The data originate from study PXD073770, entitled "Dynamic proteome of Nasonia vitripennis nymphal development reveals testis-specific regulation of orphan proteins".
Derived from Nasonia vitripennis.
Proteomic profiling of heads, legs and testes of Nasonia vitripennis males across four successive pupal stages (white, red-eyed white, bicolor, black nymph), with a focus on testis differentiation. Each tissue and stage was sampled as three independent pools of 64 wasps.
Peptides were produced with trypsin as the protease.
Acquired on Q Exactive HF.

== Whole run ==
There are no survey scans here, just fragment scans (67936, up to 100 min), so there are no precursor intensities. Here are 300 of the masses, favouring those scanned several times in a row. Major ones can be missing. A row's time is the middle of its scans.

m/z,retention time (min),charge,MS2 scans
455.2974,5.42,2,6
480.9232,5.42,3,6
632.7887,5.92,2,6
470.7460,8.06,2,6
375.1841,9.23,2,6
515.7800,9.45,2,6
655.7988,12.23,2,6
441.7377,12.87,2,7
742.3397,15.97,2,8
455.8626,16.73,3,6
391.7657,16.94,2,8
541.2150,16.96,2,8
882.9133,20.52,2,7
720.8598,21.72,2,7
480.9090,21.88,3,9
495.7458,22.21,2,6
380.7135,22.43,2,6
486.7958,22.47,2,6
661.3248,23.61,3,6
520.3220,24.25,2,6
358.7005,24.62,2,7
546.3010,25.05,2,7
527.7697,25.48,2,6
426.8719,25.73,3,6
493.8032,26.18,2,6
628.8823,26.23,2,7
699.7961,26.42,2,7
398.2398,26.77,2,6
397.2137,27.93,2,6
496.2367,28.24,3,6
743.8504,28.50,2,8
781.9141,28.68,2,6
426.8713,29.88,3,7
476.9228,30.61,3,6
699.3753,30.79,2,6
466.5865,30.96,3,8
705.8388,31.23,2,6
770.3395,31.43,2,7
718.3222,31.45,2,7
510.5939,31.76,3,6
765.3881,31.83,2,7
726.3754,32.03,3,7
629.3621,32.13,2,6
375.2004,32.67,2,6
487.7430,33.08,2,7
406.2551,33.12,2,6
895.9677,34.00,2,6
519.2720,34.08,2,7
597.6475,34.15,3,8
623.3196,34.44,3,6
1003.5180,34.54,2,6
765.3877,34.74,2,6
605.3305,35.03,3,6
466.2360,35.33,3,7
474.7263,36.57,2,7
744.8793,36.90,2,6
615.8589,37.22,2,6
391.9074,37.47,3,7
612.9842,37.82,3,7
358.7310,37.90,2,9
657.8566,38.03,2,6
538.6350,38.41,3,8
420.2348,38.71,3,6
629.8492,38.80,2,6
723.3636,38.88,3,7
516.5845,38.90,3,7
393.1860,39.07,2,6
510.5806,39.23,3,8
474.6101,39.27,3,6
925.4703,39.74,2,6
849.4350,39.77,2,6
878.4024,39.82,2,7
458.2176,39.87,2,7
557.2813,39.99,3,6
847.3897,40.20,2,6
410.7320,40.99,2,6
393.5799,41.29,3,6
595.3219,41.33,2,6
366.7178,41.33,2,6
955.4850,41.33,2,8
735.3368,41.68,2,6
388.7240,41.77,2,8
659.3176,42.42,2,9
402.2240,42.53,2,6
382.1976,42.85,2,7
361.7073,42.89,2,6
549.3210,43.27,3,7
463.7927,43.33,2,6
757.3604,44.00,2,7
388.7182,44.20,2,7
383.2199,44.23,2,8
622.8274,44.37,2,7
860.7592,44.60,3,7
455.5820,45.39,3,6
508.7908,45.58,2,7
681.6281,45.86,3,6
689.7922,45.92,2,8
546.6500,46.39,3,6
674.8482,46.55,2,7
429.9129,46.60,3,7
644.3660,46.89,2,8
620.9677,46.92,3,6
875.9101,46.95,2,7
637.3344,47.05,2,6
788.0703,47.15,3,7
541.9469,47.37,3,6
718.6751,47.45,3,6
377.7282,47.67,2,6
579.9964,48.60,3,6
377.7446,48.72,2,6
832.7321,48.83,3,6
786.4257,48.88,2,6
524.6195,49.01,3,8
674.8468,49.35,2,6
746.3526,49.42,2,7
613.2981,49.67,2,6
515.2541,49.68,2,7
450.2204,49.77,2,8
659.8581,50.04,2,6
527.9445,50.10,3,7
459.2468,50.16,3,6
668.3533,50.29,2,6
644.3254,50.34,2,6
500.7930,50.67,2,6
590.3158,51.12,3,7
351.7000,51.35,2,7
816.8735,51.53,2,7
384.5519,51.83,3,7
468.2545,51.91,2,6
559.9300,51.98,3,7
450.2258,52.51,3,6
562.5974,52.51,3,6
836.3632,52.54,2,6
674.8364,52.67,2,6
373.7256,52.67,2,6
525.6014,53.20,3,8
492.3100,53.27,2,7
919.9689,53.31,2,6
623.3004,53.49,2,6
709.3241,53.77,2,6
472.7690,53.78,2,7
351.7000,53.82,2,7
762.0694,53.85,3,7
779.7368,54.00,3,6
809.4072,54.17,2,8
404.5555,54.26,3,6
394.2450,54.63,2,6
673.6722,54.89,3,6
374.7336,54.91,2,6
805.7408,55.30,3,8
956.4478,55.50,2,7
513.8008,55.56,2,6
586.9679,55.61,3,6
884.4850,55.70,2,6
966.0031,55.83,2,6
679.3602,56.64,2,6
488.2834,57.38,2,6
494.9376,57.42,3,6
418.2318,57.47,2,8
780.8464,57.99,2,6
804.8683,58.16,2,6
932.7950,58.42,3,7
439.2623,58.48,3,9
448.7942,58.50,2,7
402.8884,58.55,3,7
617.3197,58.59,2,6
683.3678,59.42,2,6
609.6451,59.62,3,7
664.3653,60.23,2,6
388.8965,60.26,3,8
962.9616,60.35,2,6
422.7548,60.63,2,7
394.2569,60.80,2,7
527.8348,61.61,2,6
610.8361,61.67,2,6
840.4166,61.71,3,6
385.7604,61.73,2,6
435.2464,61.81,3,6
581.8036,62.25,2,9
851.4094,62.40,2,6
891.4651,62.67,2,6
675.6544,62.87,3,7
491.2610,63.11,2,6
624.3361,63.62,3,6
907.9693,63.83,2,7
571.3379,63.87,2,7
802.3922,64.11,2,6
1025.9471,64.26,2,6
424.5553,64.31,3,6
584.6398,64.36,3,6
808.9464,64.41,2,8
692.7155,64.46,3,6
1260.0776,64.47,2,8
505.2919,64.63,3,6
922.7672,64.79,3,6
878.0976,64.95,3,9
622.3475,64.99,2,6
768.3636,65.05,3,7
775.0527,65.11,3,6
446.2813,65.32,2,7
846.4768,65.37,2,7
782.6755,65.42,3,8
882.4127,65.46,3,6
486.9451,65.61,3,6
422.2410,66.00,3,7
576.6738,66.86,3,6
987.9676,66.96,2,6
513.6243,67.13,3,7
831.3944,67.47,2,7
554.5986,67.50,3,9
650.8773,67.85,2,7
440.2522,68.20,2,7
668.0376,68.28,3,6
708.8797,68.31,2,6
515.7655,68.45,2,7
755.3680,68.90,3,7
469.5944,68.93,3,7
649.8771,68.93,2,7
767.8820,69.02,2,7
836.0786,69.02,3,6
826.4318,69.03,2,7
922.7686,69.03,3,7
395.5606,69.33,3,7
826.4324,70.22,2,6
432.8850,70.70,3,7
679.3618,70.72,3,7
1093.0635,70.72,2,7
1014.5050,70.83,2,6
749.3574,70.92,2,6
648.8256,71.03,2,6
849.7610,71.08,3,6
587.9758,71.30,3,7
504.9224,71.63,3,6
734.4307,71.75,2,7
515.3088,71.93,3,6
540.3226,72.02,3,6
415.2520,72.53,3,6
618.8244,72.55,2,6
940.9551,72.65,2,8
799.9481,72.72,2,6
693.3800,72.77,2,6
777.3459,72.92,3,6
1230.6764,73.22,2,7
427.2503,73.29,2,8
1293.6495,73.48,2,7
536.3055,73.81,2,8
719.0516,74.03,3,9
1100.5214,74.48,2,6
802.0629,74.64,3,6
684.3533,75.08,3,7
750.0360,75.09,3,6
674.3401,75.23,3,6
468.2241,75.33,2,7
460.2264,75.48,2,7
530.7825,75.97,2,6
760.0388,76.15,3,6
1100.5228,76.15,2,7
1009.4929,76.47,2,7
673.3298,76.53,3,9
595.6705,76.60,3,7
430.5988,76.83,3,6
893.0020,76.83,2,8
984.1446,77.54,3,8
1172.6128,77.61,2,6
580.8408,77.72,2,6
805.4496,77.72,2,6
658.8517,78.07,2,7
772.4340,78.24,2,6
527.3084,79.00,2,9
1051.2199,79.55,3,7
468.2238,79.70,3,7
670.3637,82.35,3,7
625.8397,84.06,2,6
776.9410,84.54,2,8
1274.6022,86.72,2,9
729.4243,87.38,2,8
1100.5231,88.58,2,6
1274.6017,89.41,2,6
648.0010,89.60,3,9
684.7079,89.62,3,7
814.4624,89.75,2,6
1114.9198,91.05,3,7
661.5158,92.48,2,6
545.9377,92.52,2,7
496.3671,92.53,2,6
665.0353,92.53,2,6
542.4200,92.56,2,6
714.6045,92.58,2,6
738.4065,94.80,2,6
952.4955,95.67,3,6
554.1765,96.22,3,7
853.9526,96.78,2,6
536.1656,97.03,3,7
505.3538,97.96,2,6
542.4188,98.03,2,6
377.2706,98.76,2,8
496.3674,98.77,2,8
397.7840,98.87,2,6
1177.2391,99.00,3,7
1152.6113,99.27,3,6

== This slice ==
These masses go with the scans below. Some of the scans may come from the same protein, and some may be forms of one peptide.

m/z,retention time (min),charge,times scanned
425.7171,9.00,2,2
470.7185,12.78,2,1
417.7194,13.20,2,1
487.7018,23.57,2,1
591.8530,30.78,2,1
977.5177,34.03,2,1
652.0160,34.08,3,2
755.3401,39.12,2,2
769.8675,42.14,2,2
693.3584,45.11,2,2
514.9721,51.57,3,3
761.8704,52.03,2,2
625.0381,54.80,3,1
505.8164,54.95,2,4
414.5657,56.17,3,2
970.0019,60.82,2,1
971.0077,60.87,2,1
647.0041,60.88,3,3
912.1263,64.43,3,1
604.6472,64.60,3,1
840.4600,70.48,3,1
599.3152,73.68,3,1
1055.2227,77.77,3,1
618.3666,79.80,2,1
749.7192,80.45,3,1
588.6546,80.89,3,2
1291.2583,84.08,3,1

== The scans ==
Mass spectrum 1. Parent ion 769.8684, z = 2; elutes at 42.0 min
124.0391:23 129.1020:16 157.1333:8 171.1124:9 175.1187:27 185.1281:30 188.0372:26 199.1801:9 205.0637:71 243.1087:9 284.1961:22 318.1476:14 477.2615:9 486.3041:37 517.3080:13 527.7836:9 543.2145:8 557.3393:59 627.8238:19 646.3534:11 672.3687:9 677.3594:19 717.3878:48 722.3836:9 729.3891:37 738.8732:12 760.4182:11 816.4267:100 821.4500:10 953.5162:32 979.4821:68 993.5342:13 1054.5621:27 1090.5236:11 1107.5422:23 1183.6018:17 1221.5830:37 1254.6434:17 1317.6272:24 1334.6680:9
Fragment matches: {"175.1187": "y1 +R", "486.3041": "y4 +PTL", "557.3393": "y5 +A", "672.3687": "y6 +D", "729.3891": "y7 +G", "816.4267": "y8 +S", "979.4821": "y9 +Y", "1107.5422": "y10 +Q", "1221.5830": "y11 +N", "1334.6680": "y12 +I", "205.0637": "b2 +GM(+15.99)", "318.1476": "b3 +I", "1090.5236": "y10-NH3", "243.1087": "internal-NQ"}
Candidates, best first:
#1 GM(+15.99)INQYSGDAPTLR - very strong
From: Ankyrin-2-like (A0A7M7Q4M8)
Probable second peptide in the scan: LAVAETHVAELTQR [z=2] - b2 185.1281, b3 284.1961, y4 517.3080, y5 646.3534, y6 717.3878, b7 722.3836, b8 821.4500, y8 953.5162, y9 1054.5621, y10 1183.6018, y11 1254.6434

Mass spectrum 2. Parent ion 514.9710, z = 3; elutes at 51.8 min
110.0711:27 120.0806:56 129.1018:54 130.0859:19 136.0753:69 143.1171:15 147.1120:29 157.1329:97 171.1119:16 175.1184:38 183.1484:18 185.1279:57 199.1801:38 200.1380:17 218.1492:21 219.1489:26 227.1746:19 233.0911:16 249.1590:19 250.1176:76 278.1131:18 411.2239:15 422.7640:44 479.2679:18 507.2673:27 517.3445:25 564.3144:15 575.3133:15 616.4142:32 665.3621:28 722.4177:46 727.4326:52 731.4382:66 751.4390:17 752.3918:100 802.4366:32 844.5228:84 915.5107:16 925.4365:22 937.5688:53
Fragment matches: {"147.1120": "y1 +K", "218.1492": "y2 +A", "727.4326": "y7", "937.5688": "y9 +PI", "722.4177": "y14++", "130.0859": "y1-NH3", "200.1380": "y2-H2O", "129.1018": "a2", "411.2239": "internal-IPAE", "110.0711": "immonium H"}
Candidates, best first:
#1 VGLQAHPIPAELVAK - strong
From: Ankyrin-2-like (A0A7M7Q4M8)
Probable second peptide in the scan: AIIDVLTKR [z=2] - y1 175.1184, b2 185.1279, y4 517.3445, y5 616.4142, y6 731.4382, y7 844.5228

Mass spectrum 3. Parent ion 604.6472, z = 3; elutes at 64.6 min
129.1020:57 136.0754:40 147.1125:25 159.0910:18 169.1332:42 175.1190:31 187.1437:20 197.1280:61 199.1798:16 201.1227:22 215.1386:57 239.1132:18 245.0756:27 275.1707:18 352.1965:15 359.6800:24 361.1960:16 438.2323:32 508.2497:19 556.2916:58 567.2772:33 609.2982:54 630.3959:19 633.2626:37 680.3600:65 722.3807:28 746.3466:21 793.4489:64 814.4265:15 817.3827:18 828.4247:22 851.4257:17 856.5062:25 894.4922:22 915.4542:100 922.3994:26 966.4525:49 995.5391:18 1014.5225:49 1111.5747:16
Fragment matches: {"147.1125": "y1 +K", "275.1707": "y3 +GA", "438.2323": "y4 +Y", "567.2772": "y5 +E", "680.3600": "y6 +L", "793.4489": "y7 +L", "894.4922": "y8 +T", "995.5391": "y9 +T", "633.2626": "b5", "746.3466": "b6 +I", "817.3827": "b7 +A", "129.1020": "y1-H2O", "201.1227": "y2-NH3", "136.0754": "immonium Y"}
Candidates, best first:
#1 KNQM(+15.99)DIATTLLEYGAK - very strong
From: Ankyrin-2-like (A0A7M7Q4M8)
Probable second peptide in the scan: EIDELTDFAR [z=2] - y1 175.1190, y4 508.2497, y5 609.2982, y6 722.3807, y7 851.4257, y8 966.4525

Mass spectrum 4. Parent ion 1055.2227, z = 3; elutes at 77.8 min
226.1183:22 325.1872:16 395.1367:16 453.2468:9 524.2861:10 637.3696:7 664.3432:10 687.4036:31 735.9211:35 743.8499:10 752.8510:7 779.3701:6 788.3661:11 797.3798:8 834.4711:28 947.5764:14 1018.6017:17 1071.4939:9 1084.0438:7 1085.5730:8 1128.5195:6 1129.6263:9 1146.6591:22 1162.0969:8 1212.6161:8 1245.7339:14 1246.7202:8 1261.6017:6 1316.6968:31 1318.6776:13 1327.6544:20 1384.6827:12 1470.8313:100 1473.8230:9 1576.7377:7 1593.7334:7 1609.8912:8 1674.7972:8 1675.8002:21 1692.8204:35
Fragment matches: {"687.4036": "y7", "834.4711": "y8 +F", "1018.6017": "y10 +AI", "1146.6591": "y11 +Q", "1245.7339": "y12 +V", "1470.8313": "y14 +PQ", "735.9211": "y14++", "664.3432": "b6", "1593.7334": "b17", "797.3798": "b17++", "1692.8204": "b18 +V", "1129.6263": "y11-NH3", "752.8510": "b16-H2O++", "1576.7377": "b17-NH3", "788.3661": "b17-H2O++", "1674.7972": "b18-H2O", "1675.8002": "b18-NH3", "226.1183": "internal-PQ", "325.1872": "internal-VPQ", "453.2468": "internal-PQVQ", "524.2861": "internal-PQVQA", "637.3696": "internal-PQVQAI"}
Candidates, best first:
#1 QEVHAVGPEGGTVSSSAVPQVQAIFPASALTK picked at isotope +1 - strong
From: Ankyrin-2-like (A0A7M7Q4M8)

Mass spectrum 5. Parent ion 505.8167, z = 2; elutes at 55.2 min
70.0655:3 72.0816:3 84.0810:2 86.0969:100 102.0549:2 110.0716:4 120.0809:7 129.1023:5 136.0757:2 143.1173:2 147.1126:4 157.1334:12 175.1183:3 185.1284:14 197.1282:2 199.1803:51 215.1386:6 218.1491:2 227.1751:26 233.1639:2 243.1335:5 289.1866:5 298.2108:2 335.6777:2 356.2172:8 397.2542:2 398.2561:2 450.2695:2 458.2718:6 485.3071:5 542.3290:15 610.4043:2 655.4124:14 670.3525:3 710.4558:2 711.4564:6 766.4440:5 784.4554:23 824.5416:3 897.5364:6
Fragment matches: {"147.1126": "y1 +K", "218.1491": "y2 +A", "289.1866": "y3 +A", "485.3071": "y5 +PV", "542.3290": "y6 +G", "655.4124": "y7 +L", "784.4554": "y8 +E", "897.5364": "y9 +L", "227.1751": "b2 +IL", "356.2172": "b3 +E", "129.1023": "y1-H2O", "766.4440": "y8-H2O", "199.1803": "a2", "197.1282": "internal-PV", "215.1386": "internal-LE-CO", "243.1335": "internal-LE", "70.0655": "immonium P", "72.0816": "immonium V", "84.0810": "immonium K-NH3", "86.0969": "immonium L/I", "102.0549": "immonium E"}
Candidates, best first:
#1 ILELGPVAAK - very strong
From: Ankyrin-2-like (A0A7M7Q4M8)

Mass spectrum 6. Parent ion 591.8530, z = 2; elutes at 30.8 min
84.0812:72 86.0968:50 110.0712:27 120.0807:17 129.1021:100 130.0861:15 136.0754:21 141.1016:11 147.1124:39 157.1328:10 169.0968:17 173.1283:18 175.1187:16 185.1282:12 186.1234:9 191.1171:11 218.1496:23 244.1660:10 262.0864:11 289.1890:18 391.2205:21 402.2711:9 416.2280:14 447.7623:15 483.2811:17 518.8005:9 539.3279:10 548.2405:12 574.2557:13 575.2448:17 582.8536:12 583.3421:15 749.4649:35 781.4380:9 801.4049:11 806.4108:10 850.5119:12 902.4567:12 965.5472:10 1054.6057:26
Fragment matches: {"147.1124": "y1 +K", "218.1496": "y2 +A", "289.1890": "y3 +A", "402.2711": "y4 +L", "539.3279": "y5 +H", "749.4649": "y7 +PL", "850.5119": "y8 +T", "1054.6057": "y10 +GF", "186.1234": "b2 +KG", "781.4380": "b7", "391.2205": "b7++", "447.7623": "b8++ +L", "965.5472": "b9 +A", "483.2811": "b9++", "518.8005": "b10++ +A", "129.1021": "y1-H2O", "130.0861": "y1-NH3", "169.0968": "b2-NH3", "416.2280": "b4-H2O", "583.3421": "p-NH3++", "157.1328": "internal-LA-CO", "185.1282": "internal-LA", "84.0812": "immonium K-NH3", "86.0968": "immonium L/I", "110.0712": "immonium H", "120.0807": "immonium F"}
Candidates, best first:
#1 KGFTPLHLAAK - very strong
From: Ankyrin-2-like (A0A7M7Q4M8)

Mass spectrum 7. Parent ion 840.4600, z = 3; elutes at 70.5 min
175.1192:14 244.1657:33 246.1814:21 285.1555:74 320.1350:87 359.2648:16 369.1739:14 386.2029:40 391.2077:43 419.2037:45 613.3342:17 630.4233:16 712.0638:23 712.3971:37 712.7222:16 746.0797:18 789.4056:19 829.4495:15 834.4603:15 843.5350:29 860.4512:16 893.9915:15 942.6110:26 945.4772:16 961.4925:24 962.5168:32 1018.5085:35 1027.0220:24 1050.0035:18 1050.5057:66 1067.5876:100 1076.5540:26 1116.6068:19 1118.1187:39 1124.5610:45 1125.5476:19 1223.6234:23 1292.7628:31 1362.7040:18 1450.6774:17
Fragment matches: {"246.1814": "y2 +VK", "359.2648": "y3 +L", "630.4233": "y6 +ASI", "843.5350": "y8 +NV", "942.6110": "y9 +V", "893.9915": "y16++", "962.5168": "y17++ +H", "1067.5876": "y19++ +PL", "1118.1187": "y20++ +T", "285.1555": "b3 +NGL", "386.2029": "b4 +T", "789.4056": "b14++", "945.4772": "b17++ +VNV", "369.1739": "b4-NH3", "829.4495": "b8-NH3", "834.4603": "p-H2O+++"}
Candidates, best first:
#1 NGLTPLHLC(+57.02)AQEDKVNVASILVK - strong
From: Ankyrin-2-like (A0A7M7Q4M8)

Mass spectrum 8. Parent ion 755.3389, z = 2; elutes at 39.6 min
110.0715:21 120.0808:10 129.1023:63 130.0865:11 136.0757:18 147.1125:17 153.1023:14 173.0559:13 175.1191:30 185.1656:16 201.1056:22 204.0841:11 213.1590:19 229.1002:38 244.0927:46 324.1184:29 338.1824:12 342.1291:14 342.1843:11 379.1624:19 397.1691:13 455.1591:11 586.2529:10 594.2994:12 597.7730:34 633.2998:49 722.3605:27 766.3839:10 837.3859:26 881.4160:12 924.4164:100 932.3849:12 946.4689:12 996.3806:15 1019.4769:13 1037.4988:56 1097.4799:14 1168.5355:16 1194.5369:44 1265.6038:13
Fragment matches: {"175.1191": "y1 +R", "338.1824": "y2 +Y", "594.2994": "y4 +QQ", "722.3605": "y5 +Q", "837.3859": "y6 +D", "924.4164": "y7 +S", "1037.4988": "y8 +L", "1168.5355": "y9 +M", "1265.6038": "y10 +P", "633.2998": "y10++", "342.1291": "b3 +EDP", "586.2529": "b5 +ML", "324.1184": "b3-H2O", "455.1591": "b4-H2O", "201.1056": "internal-PM-CO", "229.1002": "internal-PM", "244.0927": "internal-DQ", "342.1843": "internal-PML", "136.0757": "immonium Y"}
Candidates, best first:
#1 EDPMLSDQQQYR - very strong
From: Ankyrin-2-like (A0A7M7Q4M8)

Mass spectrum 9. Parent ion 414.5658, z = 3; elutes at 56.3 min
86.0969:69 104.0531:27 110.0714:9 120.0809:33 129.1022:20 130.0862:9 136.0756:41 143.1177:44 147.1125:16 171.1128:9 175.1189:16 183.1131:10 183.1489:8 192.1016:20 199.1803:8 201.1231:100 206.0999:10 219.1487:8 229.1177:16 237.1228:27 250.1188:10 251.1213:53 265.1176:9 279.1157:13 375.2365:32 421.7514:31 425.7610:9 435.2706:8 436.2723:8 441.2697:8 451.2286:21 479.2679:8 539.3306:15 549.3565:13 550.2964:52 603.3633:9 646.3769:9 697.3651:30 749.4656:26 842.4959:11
Fragment matches: {"147.1125": "y1 +K", "539.3306": "y5", "749.4656": "y7 +PL", "375.2365": "y7++", "425.7610": "y8++ +T", "229.1177": "b2 +DL", "129.1022": "y1-H2O", "130.0862": "y1-NH3", "201.1231": "a2", "435.2706": "internal-LHIA", "603.3633": "internal-PLHIAA", "86.0969": "immonium L/I", "110.0714": "immonium H", "136.0756": "immonium Y"}
Candidates, best first:
#1 DLYTPLHIAAK - strong
From: Ankyrin-2-like (A0A7M7Q4M8)

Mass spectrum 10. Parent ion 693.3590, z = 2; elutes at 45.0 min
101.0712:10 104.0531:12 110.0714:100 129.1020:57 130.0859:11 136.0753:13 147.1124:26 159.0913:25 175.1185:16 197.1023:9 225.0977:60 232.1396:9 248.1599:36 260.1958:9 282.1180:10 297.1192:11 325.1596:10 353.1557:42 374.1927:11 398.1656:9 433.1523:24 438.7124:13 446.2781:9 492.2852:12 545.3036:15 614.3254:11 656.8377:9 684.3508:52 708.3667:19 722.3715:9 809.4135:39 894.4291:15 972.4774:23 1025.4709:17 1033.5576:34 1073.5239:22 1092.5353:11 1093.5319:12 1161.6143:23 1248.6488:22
Fragment matches: {"147.1124": "y1 +K", "248.1599": "y2 +T", "492.2852": "y4 +MI", "722.3715": "y6 +TE", "1033.5576": "y9 +PTI", "1161.6143": "y11 +GA", "1248.6488": "y12 +S", "225.0977": "b2 +HS", "282.1180": "b3 +G", "353.1557": "b4 +A", "894.4291": "b9", "1025.4709": "b10 +M", "129.1020": "y1-H2O", "130.0859": "y1-NH3", "374.1927": "b8-H2O++", "438.7124": "b9-H2O++", "197.1023": "a2", "325.1596": "a4", "684.3508": "p-H2O++", "104.0531": "immonium M", "110.0714": "immonium H"}
Candidates, best first:
#1 HSGAPTITEMITK - very strong
From: Ankyrin-2-like (A0A7M7Q4M8)
Probable second peptide in the scan: EGQTYTYALEGR [z=2] - y1 175.1185, y2 232.1396, y5 545.3036, y6 708.3667, y7 809.4135, y8 972.4774, y9 1073.5239

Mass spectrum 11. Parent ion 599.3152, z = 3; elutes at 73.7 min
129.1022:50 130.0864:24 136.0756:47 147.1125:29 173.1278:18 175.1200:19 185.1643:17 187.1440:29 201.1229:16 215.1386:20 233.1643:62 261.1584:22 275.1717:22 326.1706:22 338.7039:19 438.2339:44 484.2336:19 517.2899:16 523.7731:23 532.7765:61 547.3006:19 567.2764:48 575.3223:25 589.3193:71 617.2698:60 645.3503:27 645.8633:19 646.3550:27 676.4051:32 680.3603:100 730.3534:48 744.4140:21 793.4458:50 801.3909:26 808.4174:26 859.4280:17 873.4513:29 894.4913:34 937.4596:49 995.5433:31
Compared with scan 3, this peptide measures about 16.00 Da lighter. The peaks in common include scan 3's y1, y3, y4, y5, y6, y7, y8 and y9. Shifted by that mass: that scan's b5 to 617.2698, b6 to 730.3534, b7 to 801.3909.
Fragment matches: {"147.1125": "y1 +K", "275.1717": "y3 +GA", "438.2339": "y4 +Y", "567.2764": "y5 +E", "680.3603": "y6 +L", "793.4458": "y7 +L", "894.4913": "y8 +T", "995.5433": "y9 +T", "617.2698": "b5", "730.3534": "b6 +I", "801.3909": "b7 +A", "129.1022": "y1-H2O", "130.0864": "y1-NH3", "201.1229": "y2-NH3", "484.2336": "b4-H2O", "187.1440": "internal-TL-CO", "215.1386": "internal-TL", "136.0756": "immonium Y"}
Candidates, best first:
#1 KNQMDIATTLLEYGAK - very strong
From: Ankyrin-2-like (A0A7M7Q4M8)

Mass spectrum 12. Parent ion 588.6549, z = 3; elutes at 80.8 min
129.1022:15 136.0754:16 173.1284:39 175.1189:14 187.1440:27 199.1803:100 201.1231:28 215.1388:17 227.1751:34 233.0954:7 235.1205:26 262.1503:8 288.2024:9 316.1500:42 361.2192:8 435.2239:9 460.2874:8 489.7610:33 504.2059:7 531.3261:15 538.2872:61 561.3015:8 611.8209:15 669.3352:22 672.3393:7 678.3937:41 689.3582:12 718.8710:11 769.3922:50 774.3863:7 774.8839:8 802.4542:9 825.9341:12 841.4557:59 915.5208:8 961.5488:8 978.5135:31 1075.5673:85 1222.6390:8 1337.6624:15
Fragment matches: {"175.1189": "y1 +R", "262.1503": "y2 +S", "361.2192": "y3 +V", "460.2874": "y4 +V", "531.3261": "y5 +A", "678.3937": "y6 +F", "841.4557": "y7 +Y", "978.5135": "y8 +H", "489.7610": "y8++", "1075.5673": "y9 +P", "538.2872": "y9++", "1222.6390": "y10 +F", "611.8209": "y10++", "1337.6624": "y11 +D", "669.3352": "y11++", "718.8710": "y12++ +V", "769.3922": "y13++ +T", "825.9341": "y14++ +L", "227.1751": "b2 +IL", "199.1803": "a2", "173.1284": "internal-TV-CO", "187.1440": "internal-LT-CO", "201.1231": "internal-TV", "215.1388": "internal-LT", "235.1205": "internal-PH", "316.1500": "internal-TVD", "136.0754": "immonium Y"}
Candidates, best first:
#1 ILTVDFPHYFAVVSR - very strong
From: Ankyrin-2-like (A0A7M7Q4M8)

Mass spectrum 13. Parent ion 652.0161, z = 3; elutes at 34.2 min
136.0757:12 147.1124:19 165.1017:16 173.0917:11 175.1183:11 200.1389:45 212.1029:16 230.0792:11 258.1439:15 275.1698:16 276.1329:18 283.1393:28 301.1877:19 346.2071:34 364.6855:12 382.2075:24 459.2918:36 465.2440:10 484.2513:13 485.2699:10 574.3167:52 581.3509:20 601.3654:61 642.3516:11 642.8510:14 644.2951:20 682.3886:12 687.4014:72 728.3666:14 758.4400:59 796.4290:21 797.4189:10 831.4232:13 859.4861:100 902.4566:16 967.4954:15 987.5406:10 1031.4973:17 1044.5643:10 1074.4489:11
Fragment matches: {"147.1124": "y1 +K", "275.1698": "y2 +Q", "346.2071": "y3 +A", "459.2918": "y4 +I", "574.3167": "y5 +D", "687.4014": "y6 +L", "758.4400": "y7 +A", "859.4861": "y8 +T", "987.5406": "y9 +Q", "1044.5643": "y10 +G", "200.1389": "b2 +AK", "682.3886": "b7", "796.4290": "b8 +N", "967.4954": "b10 +NG", "484.2513": "b10++", "258.1439": "y2-NH3", "485.2699": "y9-H2O++", "728.3666": "y14-NH3++", "465.2440": "b5-NH3", "831.4232": "b17-H2O++", "173.0917": "internal-TA", "212.1029": "internal-PN", "283.1393": "internal-PNA", "382.2075": "internal-PNAV"}
Candidates, best first:
#1 AKPNAVTNNGQTALDIAQK - very strong
From: Ankyrin-2-like (A0A7M7Q4M8)

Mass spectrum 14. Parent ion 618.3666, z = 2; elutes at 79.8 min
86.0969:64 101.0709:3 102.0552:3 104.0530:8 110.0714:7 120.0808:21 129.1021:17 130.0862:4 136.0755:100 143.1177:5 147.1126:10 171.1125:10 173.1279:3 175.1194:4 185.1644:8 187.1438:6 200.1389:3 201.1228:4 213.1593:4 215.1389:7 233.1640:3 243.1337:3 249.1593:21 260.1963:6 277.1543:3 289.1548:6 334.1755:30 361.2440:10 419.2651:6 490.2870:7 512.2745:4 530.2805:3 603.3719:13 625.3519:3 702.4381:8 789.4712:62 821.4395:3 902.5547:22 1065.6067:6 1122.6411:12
Fragment matches: {"147.1126": "y1 +K", "260.1963": "y2 +L", "361.2440": "y3 +T", "490.2870": "y4 +E", "603.3719": "y5 +I", "702.4381": "y6 +V", "789.4712": "y7 +S", "902.5547": "y8 +I", "1122.6411": "y10 +GY", "171.1125": "b2 +LG", "334.1755": "b3 +Y", "129.1021": "y1-H2O", "130.0862": "y1-NH3", "143.1177": "a2", "173.1279": "internal-IS-CO", "185.1644": "internal-VI-CO", "187.1438": "internal-TL-CO", "201.1228": "internal-IS", "213.1593": "internal-VI", "215.1389": "internal-TL", "243.1337": "internal-IE", "249.1593": "internal-YI-CO", "277.1543": "internal-YI", "86.0969": "immonium L/I", "102.0552": "immonium E", "136.0755": "immonium Y"}
Candidates, best first:
#1 LGYISVIETLK - very strong
From: Ankyrin-2-like (A0A7M7Q4M8)

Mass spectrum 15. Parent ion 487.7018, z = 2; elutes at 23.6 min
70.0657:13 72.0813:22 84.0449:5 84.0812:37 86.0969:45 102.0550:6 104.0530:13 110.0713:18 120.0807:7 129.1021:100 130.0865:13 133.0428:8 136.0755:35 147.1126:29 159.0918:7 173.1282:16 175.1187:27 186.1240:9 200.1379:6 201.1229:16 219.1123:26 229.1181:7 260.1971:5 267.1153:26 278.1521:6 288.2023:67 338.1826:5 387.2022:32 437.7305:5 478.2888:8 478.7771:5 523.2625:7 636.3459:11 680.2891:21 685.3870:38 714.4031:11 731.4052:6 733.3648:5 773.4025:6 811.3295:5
Fragment matches: {"147.1126": "y1 +K", "278.1521": "y2 +M", "680.2891": "y6", "811.3295": "y7 +M", "129.1021": "y1-H2O", "130.0865": "y1-NH3", "267.1153": "a2", "84.0449": "immonium E-H2O", "84.0812": "immonium K-NH3", "102.0550": "immonium E", "104.0530": "immonium M", "136.0755": "immonium Y"}
Candidates, best first:
#1 YMTGDEMK - very strong
From: Ankyrin-2-like (A0A7M7Q4M8)

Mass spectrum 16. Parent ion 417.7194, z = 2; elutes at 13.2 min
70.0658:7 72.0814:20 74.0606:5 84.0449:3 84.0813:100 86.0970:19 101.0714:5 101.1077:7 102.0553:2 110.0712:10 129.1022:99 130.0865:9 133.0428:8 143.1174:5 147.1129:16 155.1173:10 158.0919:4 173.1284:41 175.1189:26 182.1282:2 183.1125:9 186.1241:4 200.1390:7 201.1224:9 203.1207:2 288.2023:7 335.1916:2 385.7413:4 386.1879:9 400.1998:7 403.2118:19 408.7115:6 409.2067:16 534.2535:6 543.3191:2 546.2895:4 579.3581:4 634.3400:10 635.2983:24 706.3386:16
Fragment matches: {"175.1189": "y1 +R", "403.2118": "y3 +PM", "534.2535": "y4 +M", "635.2983": "y5 +T", "706.3386": "y6 +A", "200.1390": "b2 +KA", "158.0919": "y1-NH3", "386.1879": "y3-NH3", "182.1282": "b2-H2O", "183.1125": "b2-NH3", "101.1077": "a1", "408.7115": "p-H2O++", "409.2067": "p-NH3++", "70.0658": "immonium P", "74.0606": "immonium T", "84.0813": "immonium K-NH3"}
Candidates, best first:
#1 KATMPMR - very strong
From: Ankyrin-2-like (A0A7M7Q4M8)

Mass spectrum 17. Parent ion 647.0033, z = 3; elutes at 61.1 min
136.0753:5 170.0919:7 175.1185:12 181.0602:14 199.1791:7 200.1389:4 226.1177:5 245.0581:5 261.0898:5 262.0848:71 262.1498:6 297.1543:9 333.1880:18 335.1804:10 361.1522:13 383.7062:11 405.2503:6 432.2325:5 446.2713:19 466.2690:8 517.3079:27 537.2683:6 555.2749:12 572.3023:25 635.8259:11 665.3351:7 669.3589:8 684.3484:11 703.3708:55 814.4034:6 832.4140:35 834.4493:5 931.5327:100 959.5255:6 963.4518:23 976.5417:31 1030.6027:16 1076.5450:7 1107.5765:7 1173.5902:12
Fragment matches: {"175.1185": "y1 +R", "262.1498": "y2 +S", "333.1880": "y3 +A", "446.2713": "y4 +L", "517.3079": "y5 +A", "703.3708": "y7 +GE", "832.4140": "y8 +E", "963.4518": "y9 +M", "1076.5450": "y10 +L", "1173.5902": "y11 +P", "635.8259": "y12++ +P", "684.3484": "y13++ +P", "572.3023": "b5", "669.3589": "b6 +P", "335.1804": "b6++", "383.7062": "b7++ +P", "432.2325": "b8++ +P", "976.5417": "b9 +L", "1107.5765": "b10 +M", "814.4034": "y8-H2O", "226.1177": "b2-H2O", "555.2749": "b5-NH3", "959.5255": "b9-NH3", "261.0898": "internal-ME", "405.2503": "internal-PPPL", "665.3351": "internal-PPPLME"}
Candidates, best first:
#1 DKLTNPPPLMEGEALASR - very strong
From: Ankyrin-2-like (A0A7M7Q4M8)

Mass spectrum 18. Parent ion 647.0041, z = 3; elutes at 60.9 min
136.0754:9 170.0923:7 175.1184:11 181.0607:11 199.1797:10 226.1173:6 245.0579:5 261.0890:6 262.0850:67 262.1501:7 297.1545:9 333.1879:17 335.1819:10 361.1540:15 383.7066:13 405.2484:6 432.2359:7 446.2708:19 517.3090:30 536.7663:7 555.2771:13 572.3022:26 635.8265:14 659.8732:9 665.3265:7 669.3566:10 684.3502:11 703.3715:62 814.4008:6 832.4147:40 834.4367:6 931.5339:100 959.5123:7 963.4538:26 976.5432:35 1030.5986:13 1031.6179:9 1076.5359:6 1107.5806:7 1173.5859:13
Same precursor as scan 17 and at about the same time. Shared peaks include that scan's y5, y7, y8, y9, y10, y11, y12++ and y13++.
Fragment matches: {"175.1184": "y1 +R", "262.1501": "y2 +S", "333.1879": "y3 +A", "446.2708": "y4 +L", "517.3090": "y5 +A", "703.3715": "y7 +GE", "832.4147": "y8 +E", "963.4538": "y9 +M", "1076.5359": "y10 +L", "1173.5859": "y11 +P", "635.8265": "y12++ +P", "684.3502": "y13++ +P", "572.3022": "b5", "669.3566": "b6 +P", "335.1819": "b6++", "383.7066": "b7++ +P", "432.2359": "b8++ +P", "976.5432": "b9 +L", "1107.5806": "b10 +M", "814.4008": "y8-H2O", "226.1173": "b2-H2O", "555.2771": "b5-NH3", "959.5123": "b9-NH3", "261.0890": "internal-ME", "405.2484": "internal-PPPL", "665.3265": "internal-PPPLME"}
Candidates, best first:
#1 DKLTNPPPLMEGEALASR - very strong
From: Ankyrin-2-like (A0A7M7Q4M8)

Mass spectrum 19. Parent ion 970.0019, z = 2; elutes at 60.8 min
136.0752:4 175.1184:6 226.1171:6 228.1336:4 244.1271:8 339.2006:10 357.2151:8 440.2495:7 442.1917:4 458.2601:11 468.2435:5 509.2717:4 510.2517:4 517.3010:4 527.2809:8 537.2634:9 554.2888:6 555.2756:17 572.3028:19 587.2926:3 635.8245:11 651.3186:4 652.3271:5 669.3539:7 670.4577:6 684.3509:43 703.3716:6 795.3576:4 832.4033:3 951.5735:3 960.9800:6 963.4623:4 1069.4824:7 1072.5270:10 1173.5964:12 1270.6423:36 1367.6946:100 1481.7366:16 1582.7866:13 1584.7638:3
The same neutral mass as scan 17, in a different charge state and at about the same time. Recurring here: scan 17's b5, b6, y1, y7, y9, y11, y12++ and y13++.
Fragment matches: {"175.1184": "y1 +R", "703.3716": "y7", "963.4623": "y9 +ME", "1173.5964": "y11 +PL", "587.2926": "y11++", "1270.6423": "y12 +P", "635.8245": "y12++", "1367.6946": "y13 +P", "684.3509": "y13++", "1481.7366": "y14 +N", "1582.7866": "y15 +T", "244.1271": "b2 +DK", "357.2151": "b3 +L", "458.2601": "b4 +T", "572.3028": "b5 +N", "669.3539": "b6 +P", "226.1171": "b2-H2O", "339.2006": "b3-H2O", "440.2495": "b4-H2O", "555.2756": "b5-NH3", "652.3271": "b6-NH3"}
Candidates, best first:
#1 DKLTNPPPLMEGEALASR - very strong
From: Ankyrin-2-like (A0A7M7Q4M8)

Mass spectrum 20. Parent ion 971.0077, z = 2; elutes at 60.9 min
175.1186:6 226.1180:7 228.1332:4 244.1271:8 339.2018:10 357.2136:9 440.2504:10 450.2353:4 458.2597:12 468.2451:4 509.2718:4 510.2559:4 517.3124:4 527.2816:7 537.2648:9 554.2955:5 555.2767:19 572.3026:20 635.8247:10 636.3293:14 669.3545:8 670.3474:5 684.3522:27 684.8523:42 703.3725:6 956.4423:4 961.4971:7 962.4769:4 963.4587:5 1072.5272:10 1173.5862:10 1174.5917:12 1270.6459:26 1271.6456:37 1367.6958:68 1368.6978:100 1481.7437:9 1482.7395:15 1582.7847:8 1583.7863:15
Fragment matches: {"175.1186": "y1 +R", "517.3124": "y5", "703.3725": "y7 +GE", "963.4587": "y9 +ME", "1173.5862": "y11 +PL", "1270.6459": "y12 +P", "635.8247": "y12++", "1367.6958": "y13 +P", "684.3522": "y13++", "1481.7437": "y14 +N", "1582.7847": "y15 +T", "244.1271": "b2 +DK", "357.2136": "b3 +L", "458.2597": "b4 +T", "572.3026": "b5 +N", "669.3545": "b6 +P", "554.2955": "b10++", "226.1180": "b2-H2O", "339.2018": "b3-H2O", "440.2504": "b4-H2O", "555.2767": "b5-NH3", "636.3293": "y12++ isotope", "684.8523": "y13++ isotope", "1174.5917": "y11 isotope", "1271.6456": "y12 isotope", "1368.6978": "y13 isotope", "1482.7395": "y14 isotope", "1583.7863": "y15 isotope"}
Candidates, best first:
#1 DKLTNPPPLMEGEALASR picked at isotope +2 - very strong
From: Ankyrin-2-like (A0A7M7Q4M8)

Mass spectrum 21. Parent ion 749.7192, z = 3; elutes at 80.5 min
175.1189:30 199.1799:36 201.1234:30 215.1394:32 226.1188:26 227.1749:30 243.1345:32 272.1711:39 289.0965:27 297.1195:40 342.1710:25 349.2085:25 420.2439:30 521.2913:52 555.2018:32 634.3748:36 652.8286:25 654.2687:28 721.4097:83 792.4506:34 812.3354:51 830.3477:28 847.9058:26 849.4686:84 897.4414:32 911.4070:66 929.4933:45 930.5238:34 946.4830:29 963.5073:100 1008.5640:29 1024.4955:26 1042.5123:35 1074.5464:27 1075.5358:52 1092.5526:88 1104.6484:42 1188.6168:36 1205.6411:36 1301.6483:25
Fragment matches: {"349.2085": "y3 +TTK", "420.2439": "y4 +A", "521.2913": "y5 +T", "634.3748": "y6 +L", "721.4097": "y7 +S", "792.4506": "y8 +A", "849.4686": "y9 +G", "963.5073": "y10 +N", "1092.5526": "y11 +E", "1205.6411": "y12 +L", "830.3477": "b8", "1042.5123": "b10 +VL", "946.4830": "y10-NH3", "1074.5464": "y11-H2O", "1075.5358": "y11-NH3", "1188.6168": "y12-NH3", "297.1195": "b3-H2O", "555.2018": "b5-H2O", "654.2687": "b6-H2O", "812.3354": "b8-H2O", "911.4070": "b9-H2O", "1024.4955": "b10-H2O", "199.1799": "internal-LL-CO", "201.1234": "internal-SL", "215.1394": "internal-LT", "227.1749": "internal-LL", "243.1345": "internal-LE"}
Candidates, best first:
#1 EGQEEVASVLLENGASLTATTK - very strong
From: Ankyrin-2-like (A0A7M7Q4M8)

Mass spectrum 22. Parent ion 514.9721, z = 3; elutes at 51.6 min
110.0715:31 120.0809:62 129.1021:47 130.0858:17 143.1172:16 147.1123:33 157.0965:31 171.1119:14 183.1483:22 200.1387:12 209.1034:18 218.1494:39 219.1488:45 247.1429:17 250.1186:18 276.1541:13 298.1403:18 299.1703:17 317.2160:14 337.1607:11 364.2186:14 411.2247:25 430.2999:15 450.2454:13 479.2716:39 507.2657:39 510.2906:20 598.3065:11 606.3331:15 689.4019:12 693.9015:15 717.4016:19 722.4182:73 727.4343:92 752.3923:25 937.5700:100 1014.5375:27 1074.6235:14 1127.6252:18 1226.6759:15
Same precursor as scan 2 and at about the same time. Shared peaks include that scan's y1, y2, y7, y9 and y14++.
Fragment matches: {"147.1123": "y1 +K", "218.1494": "y2 +A", "317.2160": "y3 +V", "430.2999": "y4 +L", "727.4343": "y7 +PAE", "364.2186": "y7++", "937.5700": "y9 +PI", "1074.6235": "y10 +H", "693.9015": "y13++ +LQA", "722.4182": "y14++ +G", "157.0965": "b2 +VG", "606.3331": "b6", "1226.6759": "b12", "130.0858": "y1-NH3", "200.1387": "y2-H2O", "129.1021": "a2", "143.1172": "internal-GL-CO", "171.1119": "internal-GL", "209.1034": "internal-AH", "298.1403": "internal-PAE", "299.1703": "internal-GLQ", "337.1607": "internal-QAH", "411.2247": "internal-IPAE", "450.2454": "internal-LQAH", "510.2906": "internal-PAELV", "110.0715": "immonium H"}
Candidates, best first:
#1 VGLQAHPIPAELVAK - very strong
From: Ankyrin-2-like (A0A7M7Q4M8)

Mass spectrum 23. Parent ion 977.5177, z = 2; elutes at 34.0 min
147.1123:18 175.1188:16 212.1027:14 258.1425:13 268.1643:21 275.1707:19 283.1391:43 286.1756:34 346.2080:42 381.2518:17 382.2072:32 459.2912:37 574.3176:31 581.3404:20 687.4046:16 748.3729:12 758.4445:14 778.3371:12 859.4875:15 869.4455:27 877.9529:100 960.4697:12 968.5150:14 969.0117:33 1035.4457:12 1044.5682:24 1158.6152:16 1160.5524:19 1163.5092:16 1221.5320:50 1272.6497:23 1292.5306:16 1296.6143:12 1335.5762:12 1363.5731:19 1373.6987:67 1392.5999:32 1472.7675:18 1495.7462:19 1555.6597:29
Same neutral mass as scan 13, at another charge and at about the same time. Shared peaks include that scan's y2, y3, y4, y5, y6, y7, y8 and y10.
Fragment matches: {"147.1123": "y1 +K", "275.1707": "y2 +Q", "346.2080": "y3 +A", "459.2912": "y4 +I", "574.3176": "y5 +D", "687.4046": "y6 +L", "758.4445": "y7 +A", "859.4875": "y8 +T", "1044.5682": "y10 +GQ", "1158.6152": "y11 +N", "1272.6497": "y12 +N", "1373.6987": "y13 +T", "1472.7675": "y14 +V", "877.9529": "y17++ +PNA", "581.3404": "b6", "1495.7462": "b15", "748.3729": "b15++", "258.1425": "y2-NH3", "869.4455": "y17-NH3++", "968.5150": "p-H2O++", "969.0117": "p-NH3++", "212.1027": "internal-PN", "268.1643": "internal-TAL-H2O", "283.1391": "internal-PNA", "286.1756": "internal-TAL", "382.2072": "internal-PNAV"}
Candidates, best first:
#1 AKPNAVTNNGQTALDIAQK - very strong
From: Ankyrin-2-like (A0A7M7Q4M8)

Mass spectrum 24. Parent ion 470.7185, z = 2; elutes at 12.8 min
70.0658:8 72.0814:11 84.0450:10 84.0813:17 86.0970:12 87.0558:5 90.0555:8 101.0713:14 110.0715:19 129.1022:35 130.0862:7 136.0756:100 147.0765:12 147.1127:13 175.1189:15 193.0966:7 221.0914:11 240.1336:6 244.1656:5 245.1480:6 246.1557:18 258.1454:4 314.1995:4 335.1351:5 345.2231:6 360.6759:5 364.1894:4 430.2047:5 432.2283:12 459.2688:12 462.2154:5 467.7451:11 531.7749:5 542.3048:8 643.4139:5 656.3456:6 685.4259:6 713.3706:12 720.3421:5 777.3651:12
Fragment matches: {"175.1189": "y1 +R", "246.1557": "y2 +A", "345.2231": "y3 +V", "459.2688": "y4 +N", "720.3421": "y6 +NM(+15.99)", "360.6759": "y6++", "777.3651": "y7 +G", "221.0914": "b2 +YG", "335.1351": "b3 +N", "542.3048": "y5-CH4SO", "656.3456": "y6-CH4SO", "713.3706": "y7-CH4SO", "193.0966": "a2", "72.0814": "immonium V", "87.0558": "immonium N", "136.0756": "immonium Y"}
Candidates, best first:
#1 YGNM(+15.99)NVAR - very strong
From: Ankyrin-2-like (A0A7M7Q4M8)

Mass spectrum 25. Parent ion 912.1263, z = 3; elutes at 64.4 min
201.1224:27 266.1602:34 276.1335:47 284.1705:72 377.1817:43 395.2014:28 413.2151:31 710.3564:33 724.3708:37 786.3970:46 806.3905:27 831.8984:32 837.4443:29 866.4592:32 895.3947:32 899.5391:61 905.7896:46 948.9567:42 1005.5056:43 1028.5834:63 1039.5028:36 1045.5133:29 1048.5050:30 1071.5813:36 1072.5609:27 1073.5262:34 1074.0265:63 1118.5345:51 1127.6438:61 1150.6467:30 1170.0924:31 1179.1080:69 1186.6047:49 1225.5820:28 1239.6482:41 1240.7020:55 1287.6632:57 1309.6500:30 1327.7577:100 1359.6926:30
Fragment matches: {"284.1705": "y2 +HK", "413.2151": "y3 +E", "1071.5813": "y9", "1186.6047": "y10 +D", "1287.6632": "y11 +T", "948.9567": "y17++", "1005.5056": "y18++ +L", "1074.0265": "y19++ +H", "1179.1080": "y21++ +PL", "276.1335": "b3 +AGF", "377.1817": "b4 +T", "724.3708": "b7 +PLH", "1309.6500": "b13", "831.8984": "b16++ +HTD", "1225.5820": "b23++", "266.1602": "y2-H2O", "395.2014": "y3-H2O", "1170.0924": "y21-H2O++", "1039.5028": "b20-NH3++", "905.7896": "p-H2O+++", "201.1224": "internal-LS"}
Candidates, best first:
#1 AGFTPLHLSAQEGHTDMSTLLIEHK picked at isotope +1 - strong
From: Ankyrin-2-like (A0A7M7Q4M8)

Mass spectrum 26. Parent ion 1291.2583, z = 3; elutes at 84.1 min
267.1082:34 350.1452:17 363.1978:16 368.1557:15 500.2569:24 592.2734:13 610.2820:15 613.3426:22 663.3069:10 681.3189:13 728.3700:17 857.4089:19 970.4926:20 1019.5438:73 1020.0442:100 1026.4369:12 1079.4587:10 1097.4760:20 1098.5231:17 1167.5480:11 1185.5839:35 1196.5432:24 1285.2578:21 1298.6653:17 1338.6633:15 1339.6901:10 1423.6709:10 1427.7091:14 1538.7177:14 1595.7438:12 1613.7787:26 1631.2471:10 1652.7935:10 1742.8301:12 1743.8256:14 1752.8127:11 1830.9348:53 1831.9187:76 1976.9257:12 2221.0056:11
Fragment matches: {"363.1978": "y3 +TSR", "500.2569": "y4 +H", "613.3426": "y5 +L", "728.3700": "y6 +D", "857.4089": "y7 +E", "970.4926": "y8 +L", "1185.5839": "y10 +SQ", "1298.6653": "y11 +L", "1427.7091": "y12 +E", "1613.7787": "y14 +GE", "1742.8301": "y15 +E", "1976.9257": "y17 +SF", "2221.0056": "y19 +N(+0.98)E", "1167.5480": "y20++ +L", "1423.6709": "y25++", "1752.8127": "y31++", "267.1082": "b2 +EH", "368.1557": "b3 +T", "610.2820": "b5 +LE", "681.3189": "b6 +A", "1026.4369": "b9 +SEE", "1097.4760": "b10 +A", "1196.5432": "b11 +V", "1743.8256": "y31-H2O++", "350.1452": "b3-H2O", "592.2734": "b5-H2O", "663.3069": "b6-H2O", "1079.4587": "b10-H2O", "1285.2578": "p-H2O+++"}
Candidates, best first:
#1 EHTLEASEEAVQDVLN(+0.98)ESFEGEELSQLEDLHTSR - strong
From: Ankyrin-2-like (A0A7M7Q4M8)

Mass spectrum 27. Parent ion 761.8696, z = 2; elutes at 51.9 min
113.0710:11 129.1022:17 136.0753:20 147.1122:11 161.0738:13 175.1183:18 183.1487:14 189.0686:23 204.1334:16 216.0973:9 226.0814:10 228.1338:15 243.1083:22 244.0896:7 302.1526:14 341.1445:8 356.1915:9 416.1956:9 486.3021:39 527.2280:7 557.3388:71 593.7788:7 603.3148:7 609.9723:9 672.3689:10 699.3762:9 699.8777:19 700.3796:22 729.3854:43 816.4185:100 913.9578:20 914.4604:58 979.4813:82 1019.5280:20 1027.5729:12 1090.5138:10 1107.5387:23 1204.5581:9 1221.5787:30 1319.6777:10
Against scan 1, the neutral mass is about 16.00 Da lighter. The peaks in common include that scan's y4, y5, y6, y7, y8, y9, y10 and y11. Moved by the same mass: that scan's b2 to 189.0686, b3 to 302.1526.
Fragment matches: {"175.1183": "y1 +R", "486.3021": "y4 +PTL", "557.3388": "y5 +A", "672.3689": "y6 +D", "729.3854": "y7 +G", "816.4185": "y8 +S", "979.4813": "y9 +Y", "1107.5387": "y10 +Q", "1221.5787": "y11 +N", "189.0686": "b2 +GM", "302.1526": "b3 +I", "416.1956": "b4 +N", "356.1915": "y7-H2O++", "1090.5138": "y10-NH3", "1204.5581": "y11-NH3", "527.2280": "b5-NH3", "161.0738": "a2", "228.1338": "internal-IN", "243.1083": "internal-NQ", "244.0896": "internal-GDA", "341.1445": "internal-GDAP", "136.0753": "immonium Y"}
Candidates, best first:
#1 GMINQYSGDAPTLR - very strong
From: Ankyrin-2-like (A0A7M7Q4M8)

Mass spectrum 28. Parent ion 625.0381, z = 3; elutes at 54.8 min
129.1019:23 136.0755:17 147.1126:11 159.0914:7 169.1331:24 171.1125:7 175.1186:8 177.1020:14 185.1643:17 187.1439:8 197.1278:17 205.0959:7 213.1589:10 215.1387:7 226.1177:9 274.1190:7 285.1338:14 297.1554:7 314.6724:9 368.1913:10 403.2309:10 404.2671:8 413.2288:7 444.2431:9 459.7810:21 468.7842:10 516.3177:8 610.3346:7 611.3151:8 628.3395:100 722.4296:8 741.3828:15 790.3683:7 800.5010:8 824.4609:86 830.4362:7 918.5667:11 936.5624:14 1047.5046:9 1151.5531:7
Fragment matches: {"147.1126": "y1 +K", "403.2309": "y4 +AAN", "628.3395": "y6 +PQ", "314.6724": "y6++", "824.4609": "y8 +PV", "285.1338": "b2 +FH", "413.2288": "b3 +K", "722.4296": "b6 +PIV", "936.5624": "b8 +LT", "468.7842": "b8++", "129.1019": "y1-H2O", "611.3151": "y6-NH3", "459.7810": "b8-H2O++", "516.3177": "b9-H2O++", "169.1331": "internal-PV-CO", "185.1643": "internal-IV-CO", "187.1439": "internal-LT-CO", "197.1278": "internal-PV", "213.1589": "internal-IV", "215.1387": "internal-LT", "226.1177": "internal-PQ", "297.1554": "internal-PQA", "368.1913": "internal-PQAA"}
Candidates, best first:
#1 FHKPIVLTIPVPQAANK - very strong
From: Ankyrin-2-like (A0A7M7Q4M8)

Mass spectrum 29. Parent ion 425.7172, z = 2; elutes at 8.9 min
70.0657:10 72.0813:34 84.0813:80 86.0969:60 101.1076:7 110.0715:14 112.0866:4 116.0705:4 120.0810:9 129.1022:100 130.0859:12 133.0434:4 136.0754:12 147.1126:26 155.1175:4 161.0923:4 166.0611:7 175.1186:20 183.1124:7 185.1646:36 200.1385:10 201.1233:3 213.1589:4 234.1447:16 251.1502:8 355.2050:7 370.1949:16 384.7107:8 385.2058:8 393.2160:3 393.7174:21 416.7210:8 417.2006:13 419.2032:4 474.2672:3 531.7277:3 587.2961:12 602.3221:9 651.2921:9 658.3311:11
Against scan 16, this peptide measures about 16.00 Da heavier. Shared peaks include scan 16's b2 and y1. Shifted by that mass: scan 16's y3 to 419.2032, y5 to 651.2921.
Fragment matches: {"175.1186": "y1 +R", "419.2032": "y3 +PM(+15.99)", "651.2921": "y5 +TM", "200.1385": "b2 +KA", "587.2961": "y5-CH4SO", "658.3311": "y6-CH4SO", "183.1124": "b2-NH3", "101.1076": "a1", "393.7174": "p-CH4SO++", "417.2006": "p-NH3++", "70.0657": "immonium P", "84.0813": "immonium K-NH3", "112.0866": "immonium R-NH3"}
Candidates, best first:
#1 KATMPM(+15.99)R - moderate
#2 KATM(+15.99)PMR - very weak
From: Ankyrin-2-like (A0A7M7Q4M8)

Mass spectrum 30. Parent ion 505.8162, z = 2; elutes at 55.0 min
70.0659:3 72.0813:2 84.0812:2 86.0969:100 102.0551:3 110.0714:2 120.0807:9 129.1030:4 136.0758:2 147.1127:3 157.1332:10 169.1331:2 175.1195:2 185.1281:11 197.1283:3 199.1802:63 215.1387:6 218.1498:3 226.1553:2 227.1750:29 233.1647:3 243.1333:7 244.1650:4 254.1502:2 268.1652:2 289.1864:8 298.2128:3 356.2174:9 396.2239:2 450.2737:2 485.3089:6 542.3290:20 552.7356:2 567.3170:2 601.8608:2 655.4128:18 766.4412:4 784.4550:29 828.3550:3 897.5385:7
Same precursor as scan 5 and at about the same time. The peaks in common include that scan's y1, y2, y3, y5, y6, y7, y8 and y9.
Fragment matches: {"147.1127": "y1 +K", "218.1498": "y2 +A", "289.1864": "y3 +A", "485.3089": "y5 +PV", "542.3290": "y6 +G", "655.4128": "y7 +L", "784.4550": "y8 +E", "897.5385": "y9 +L", "227.1750": "b2 +IL", "356.2174": "b3 +E", "129.1030": "y1-H2O", "766.4412": "y8-H2O", "199.1802": "a2", "169.1331": "internal-PV-CO", "197.1283": "internal-PV", "215.1387": "internal-LE-CO", "243.1333": "internal-LE", "254.1502": "internal-GPV", "268.1652": "internal-LGP", "70.0659": "immonium P", "72.0813": "immonium V", "84.0812": "immonium K-NH3", "86.0969": "immonium L/I", "102.0551": "immonium E"}
Candidates, best first:
#1 ILELGPVAAK - very strong
From: Ankyrin-2-like (A0A7M7Q4M8)

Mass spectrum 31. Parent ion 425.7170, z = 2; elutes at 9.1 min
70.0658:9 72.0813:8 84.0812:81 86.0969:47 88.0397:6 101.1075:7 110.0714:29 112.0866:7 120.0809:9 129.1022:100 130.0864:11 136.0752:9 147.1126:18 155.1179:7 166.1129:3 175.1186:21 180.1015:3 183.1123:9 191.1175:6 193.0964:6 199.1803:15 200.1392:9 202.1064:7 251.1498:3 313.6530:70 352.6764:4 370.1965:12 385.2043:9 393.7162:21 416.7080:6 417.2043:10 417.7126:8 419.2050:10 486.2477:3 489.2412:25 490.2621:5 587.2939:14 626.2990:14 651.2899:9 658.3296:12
Against scan 16, this peptide measures about 16.00 Da heavier. The peaks in common include that scan's b2 and y1. Moved by the same mass: scan 16's y3 to 419.2050, y5 to 651.2899.
Fragment matches: {"175.1186": "y1 +R", "419.2050": "y3 +PM(+15.99)", "651.2899": "y5 +TM", "200.1392": "b2 +KA", "486.2477": "y4-CH4SO", "587.2939": "y5-CH4SO", "658.3296": "y6-CH4SO", "183.1123": "b2-NH3", "101.1075": "a1", "393.7162": "p-CH4SO++", "416.7080": "p-H2O++", "417.2043": "p-NH3++", "70.0658": "immonium P", "84.0812": "immonium K-NH3", "112.0866": "immonium R-NH3"}
Candidates, best first:
#1 KATMPM(+15.99)R - moderate
#2 KATM(+15.99)PMR - very weak
From: Ankyrin-2-like (A0A7M7Q4M8)

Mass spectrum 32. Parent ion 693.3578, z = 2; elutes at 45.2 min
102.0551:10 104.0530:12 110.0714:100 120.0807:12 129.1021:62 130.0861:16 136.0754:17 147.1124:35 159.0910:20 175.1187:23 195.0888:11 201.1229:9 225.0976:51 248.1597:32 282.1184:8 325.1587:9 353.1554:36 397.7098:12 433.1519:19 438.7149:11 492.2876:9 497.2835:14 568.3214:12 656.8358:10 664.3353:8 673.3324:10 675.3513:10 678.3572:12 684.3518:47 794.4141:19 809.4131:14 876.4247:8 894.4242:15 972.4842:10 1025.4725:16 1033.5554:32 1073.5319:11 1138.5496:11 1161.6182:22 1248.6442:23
The same precursor as scan 10 and at about the same time. Shared peaks include that scan's b9, b10, y1, y2, y4, y9, y11 and y12.
Fragment matches: {"147.1124": "y1 +K", "248.1597": "y2 +T", "492.2876": "y4 +MI", "1033.5554": "y9", "1161.6182": "y11 +GA", "1248.6442": "y12 +S", "225.0976": "b2 +HS", "282.1184": "b3 +G", "353.1554": "b4 +A", "664.3353": "b7 +PTI", "894.4242": "b9 +TE", "1025.4725": "b10 +M", "1138.5496": "b11 +I", "129.1021": "y1-H2O", "130.0861": "y1-NH3", "876.4247": "b9-H2O", "438.7149": "b9-H2O++", "325.1587": "a4", "684.3518": "p-H2O++", "102.0551": "immonium E", "104.0530": "immonium M", "110.0714": "immonium H"}
Candidates, best first:
#1 HSGAPTITEMITK - very strong
From: Ankyrin-2-like (A0A7M7Q4M8)

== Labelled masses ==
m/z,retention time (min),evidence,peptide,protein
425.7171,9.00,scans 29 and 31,KATMPM(+15.99)R (site uncertain),Ankyrin-2-like (A0A7M7Q4M8)
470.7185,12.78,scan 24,YGNM(+15.99)NVAR,Ankyrin-2-like (A0A7M7Q4M8)
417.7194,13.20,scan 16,KATMPMR,Ankyrin-2-like (A0A7M7Q4M8)
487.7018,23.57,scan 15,YMTGDEMK,Ankyrin-2-like (A0A7M7Q4M8)
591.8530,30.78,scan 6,KGFTPLHLAAK,Ankyrin-2-like (A0A7M7Q4M8)
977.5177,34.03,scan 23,AKPNAVTNNGQTALDIAQK,Ankyrin-2-like (A0A7M7Q4M8)
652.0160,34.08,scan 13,AKPNAVTNNGQTALDIAQK,Ankyrin-2-like (A0A7M7Q4M8)
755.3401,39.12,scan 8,EDPMLSDQQQYR,Ankyrin-2-like (A0A7M7Q4M8)
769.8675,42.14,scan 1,GM(+15.99)INQYSGDAPTLR,Ankyrin-2-like (A0A7M7Q4M8)
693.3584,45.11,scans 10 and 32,HSGAPTITEMITK,Ankyrin-2-like (A0A7M7Q4M8)
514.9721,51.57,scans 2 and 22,VGLQAHPIPAELVAK,Ankyrin-2-like (A0A7M7Q4M8)
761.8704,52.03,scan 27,GMINQYSGDAPTLR,Ankyrin-2-like (A0A7M7Q4M8)
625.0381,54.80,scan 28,FHKPIVLTIPVPQAANK,Ankyrin-2-like (A0A7M7Q4M8)
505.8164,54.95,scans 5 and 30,ILELGPVAAK,Ankyrin-2-like (A0A7M7Q4M8)
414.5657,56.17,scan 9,DLYTPLHIAAK,Ankyrin-2-like (A0A7M7Q4M8)
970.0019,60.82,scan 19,DKLTNPPPLMEGEALASR,Ankyrin-2-like (A0A7M7Q4M8)
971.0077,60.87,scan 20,DKLTNPPPLMEGEALASR picked at isotope +2,Ankyrin-2-like (A0A7M7Q4M8)
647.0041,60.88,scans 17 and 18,DKLTNPPPLMEGEALASR,Ankyrin-2-like (A0A7M7Q4M8)
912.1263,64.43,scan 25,AGFTPLHLSAQEGHTDMSTLLIEHK picked at isotope +1,Ankyrin-2-like (A0A7M7Q4M8)
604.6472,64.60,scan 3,KNQM(+15.99)DIATTLLEYGAK,Ankyrin-2-like (A0A7M7Q4M8)
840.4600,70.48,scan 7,NGLTPLHLC(+57.02)AQEDKVNVASILVK,Ankyrin-2-like (A0A7M7Q4M8)
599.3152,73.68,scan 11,KNQMDIATTLLEYGAK,Ankyrin-2-like (A0A7M7Q4M8)
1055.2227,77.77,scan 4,QEVHAVGPEGGTVSSSAVPQVQAIFPASALTK picked at isotope +1,Ankyrin-2-like (A0A7M7Q4M8)
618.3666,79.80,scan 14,LGYISVIETLK,Ankyrin-2-like (A0A7M7Q4M8)
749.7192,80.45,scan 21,EGQEEVASVLLENGASLTATTK,Ankyrin-2-like (A0A7M7Q4M8)
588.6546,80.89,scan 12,ILTVDFPHYFAVVSR,Ankyrin-2-like (A0A7M7Q4M8)
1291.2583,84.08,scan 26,EHTLEASEEAVQDVLN(+0.98)ESFEGEELSQLEDLHTSR,Ankyrin-2-like (A0A7M7Q4M8)

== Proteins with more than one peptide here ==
- Scans 1, 2, 3, 4, 5, 6, 7, 8, 9, 10, 11, 12, 13, 14, 15, 16, 17, 18, 19, 20, 21, 22, 23, 24, 25, 26, 27, 28, 29, 30, 31 and 32: 21 peptides of Ankyrin-2-like (A0A7M7Q4M8). These scans cover residues 584-635, 694-709, 716-740, 749-771, 840-869, 945-964, 984-996, 1078-1084, 1093-1120, 1155-1188, 1192-1206, 1209-1240, 1244-1258 and 1279-1309 of its 7638 residues.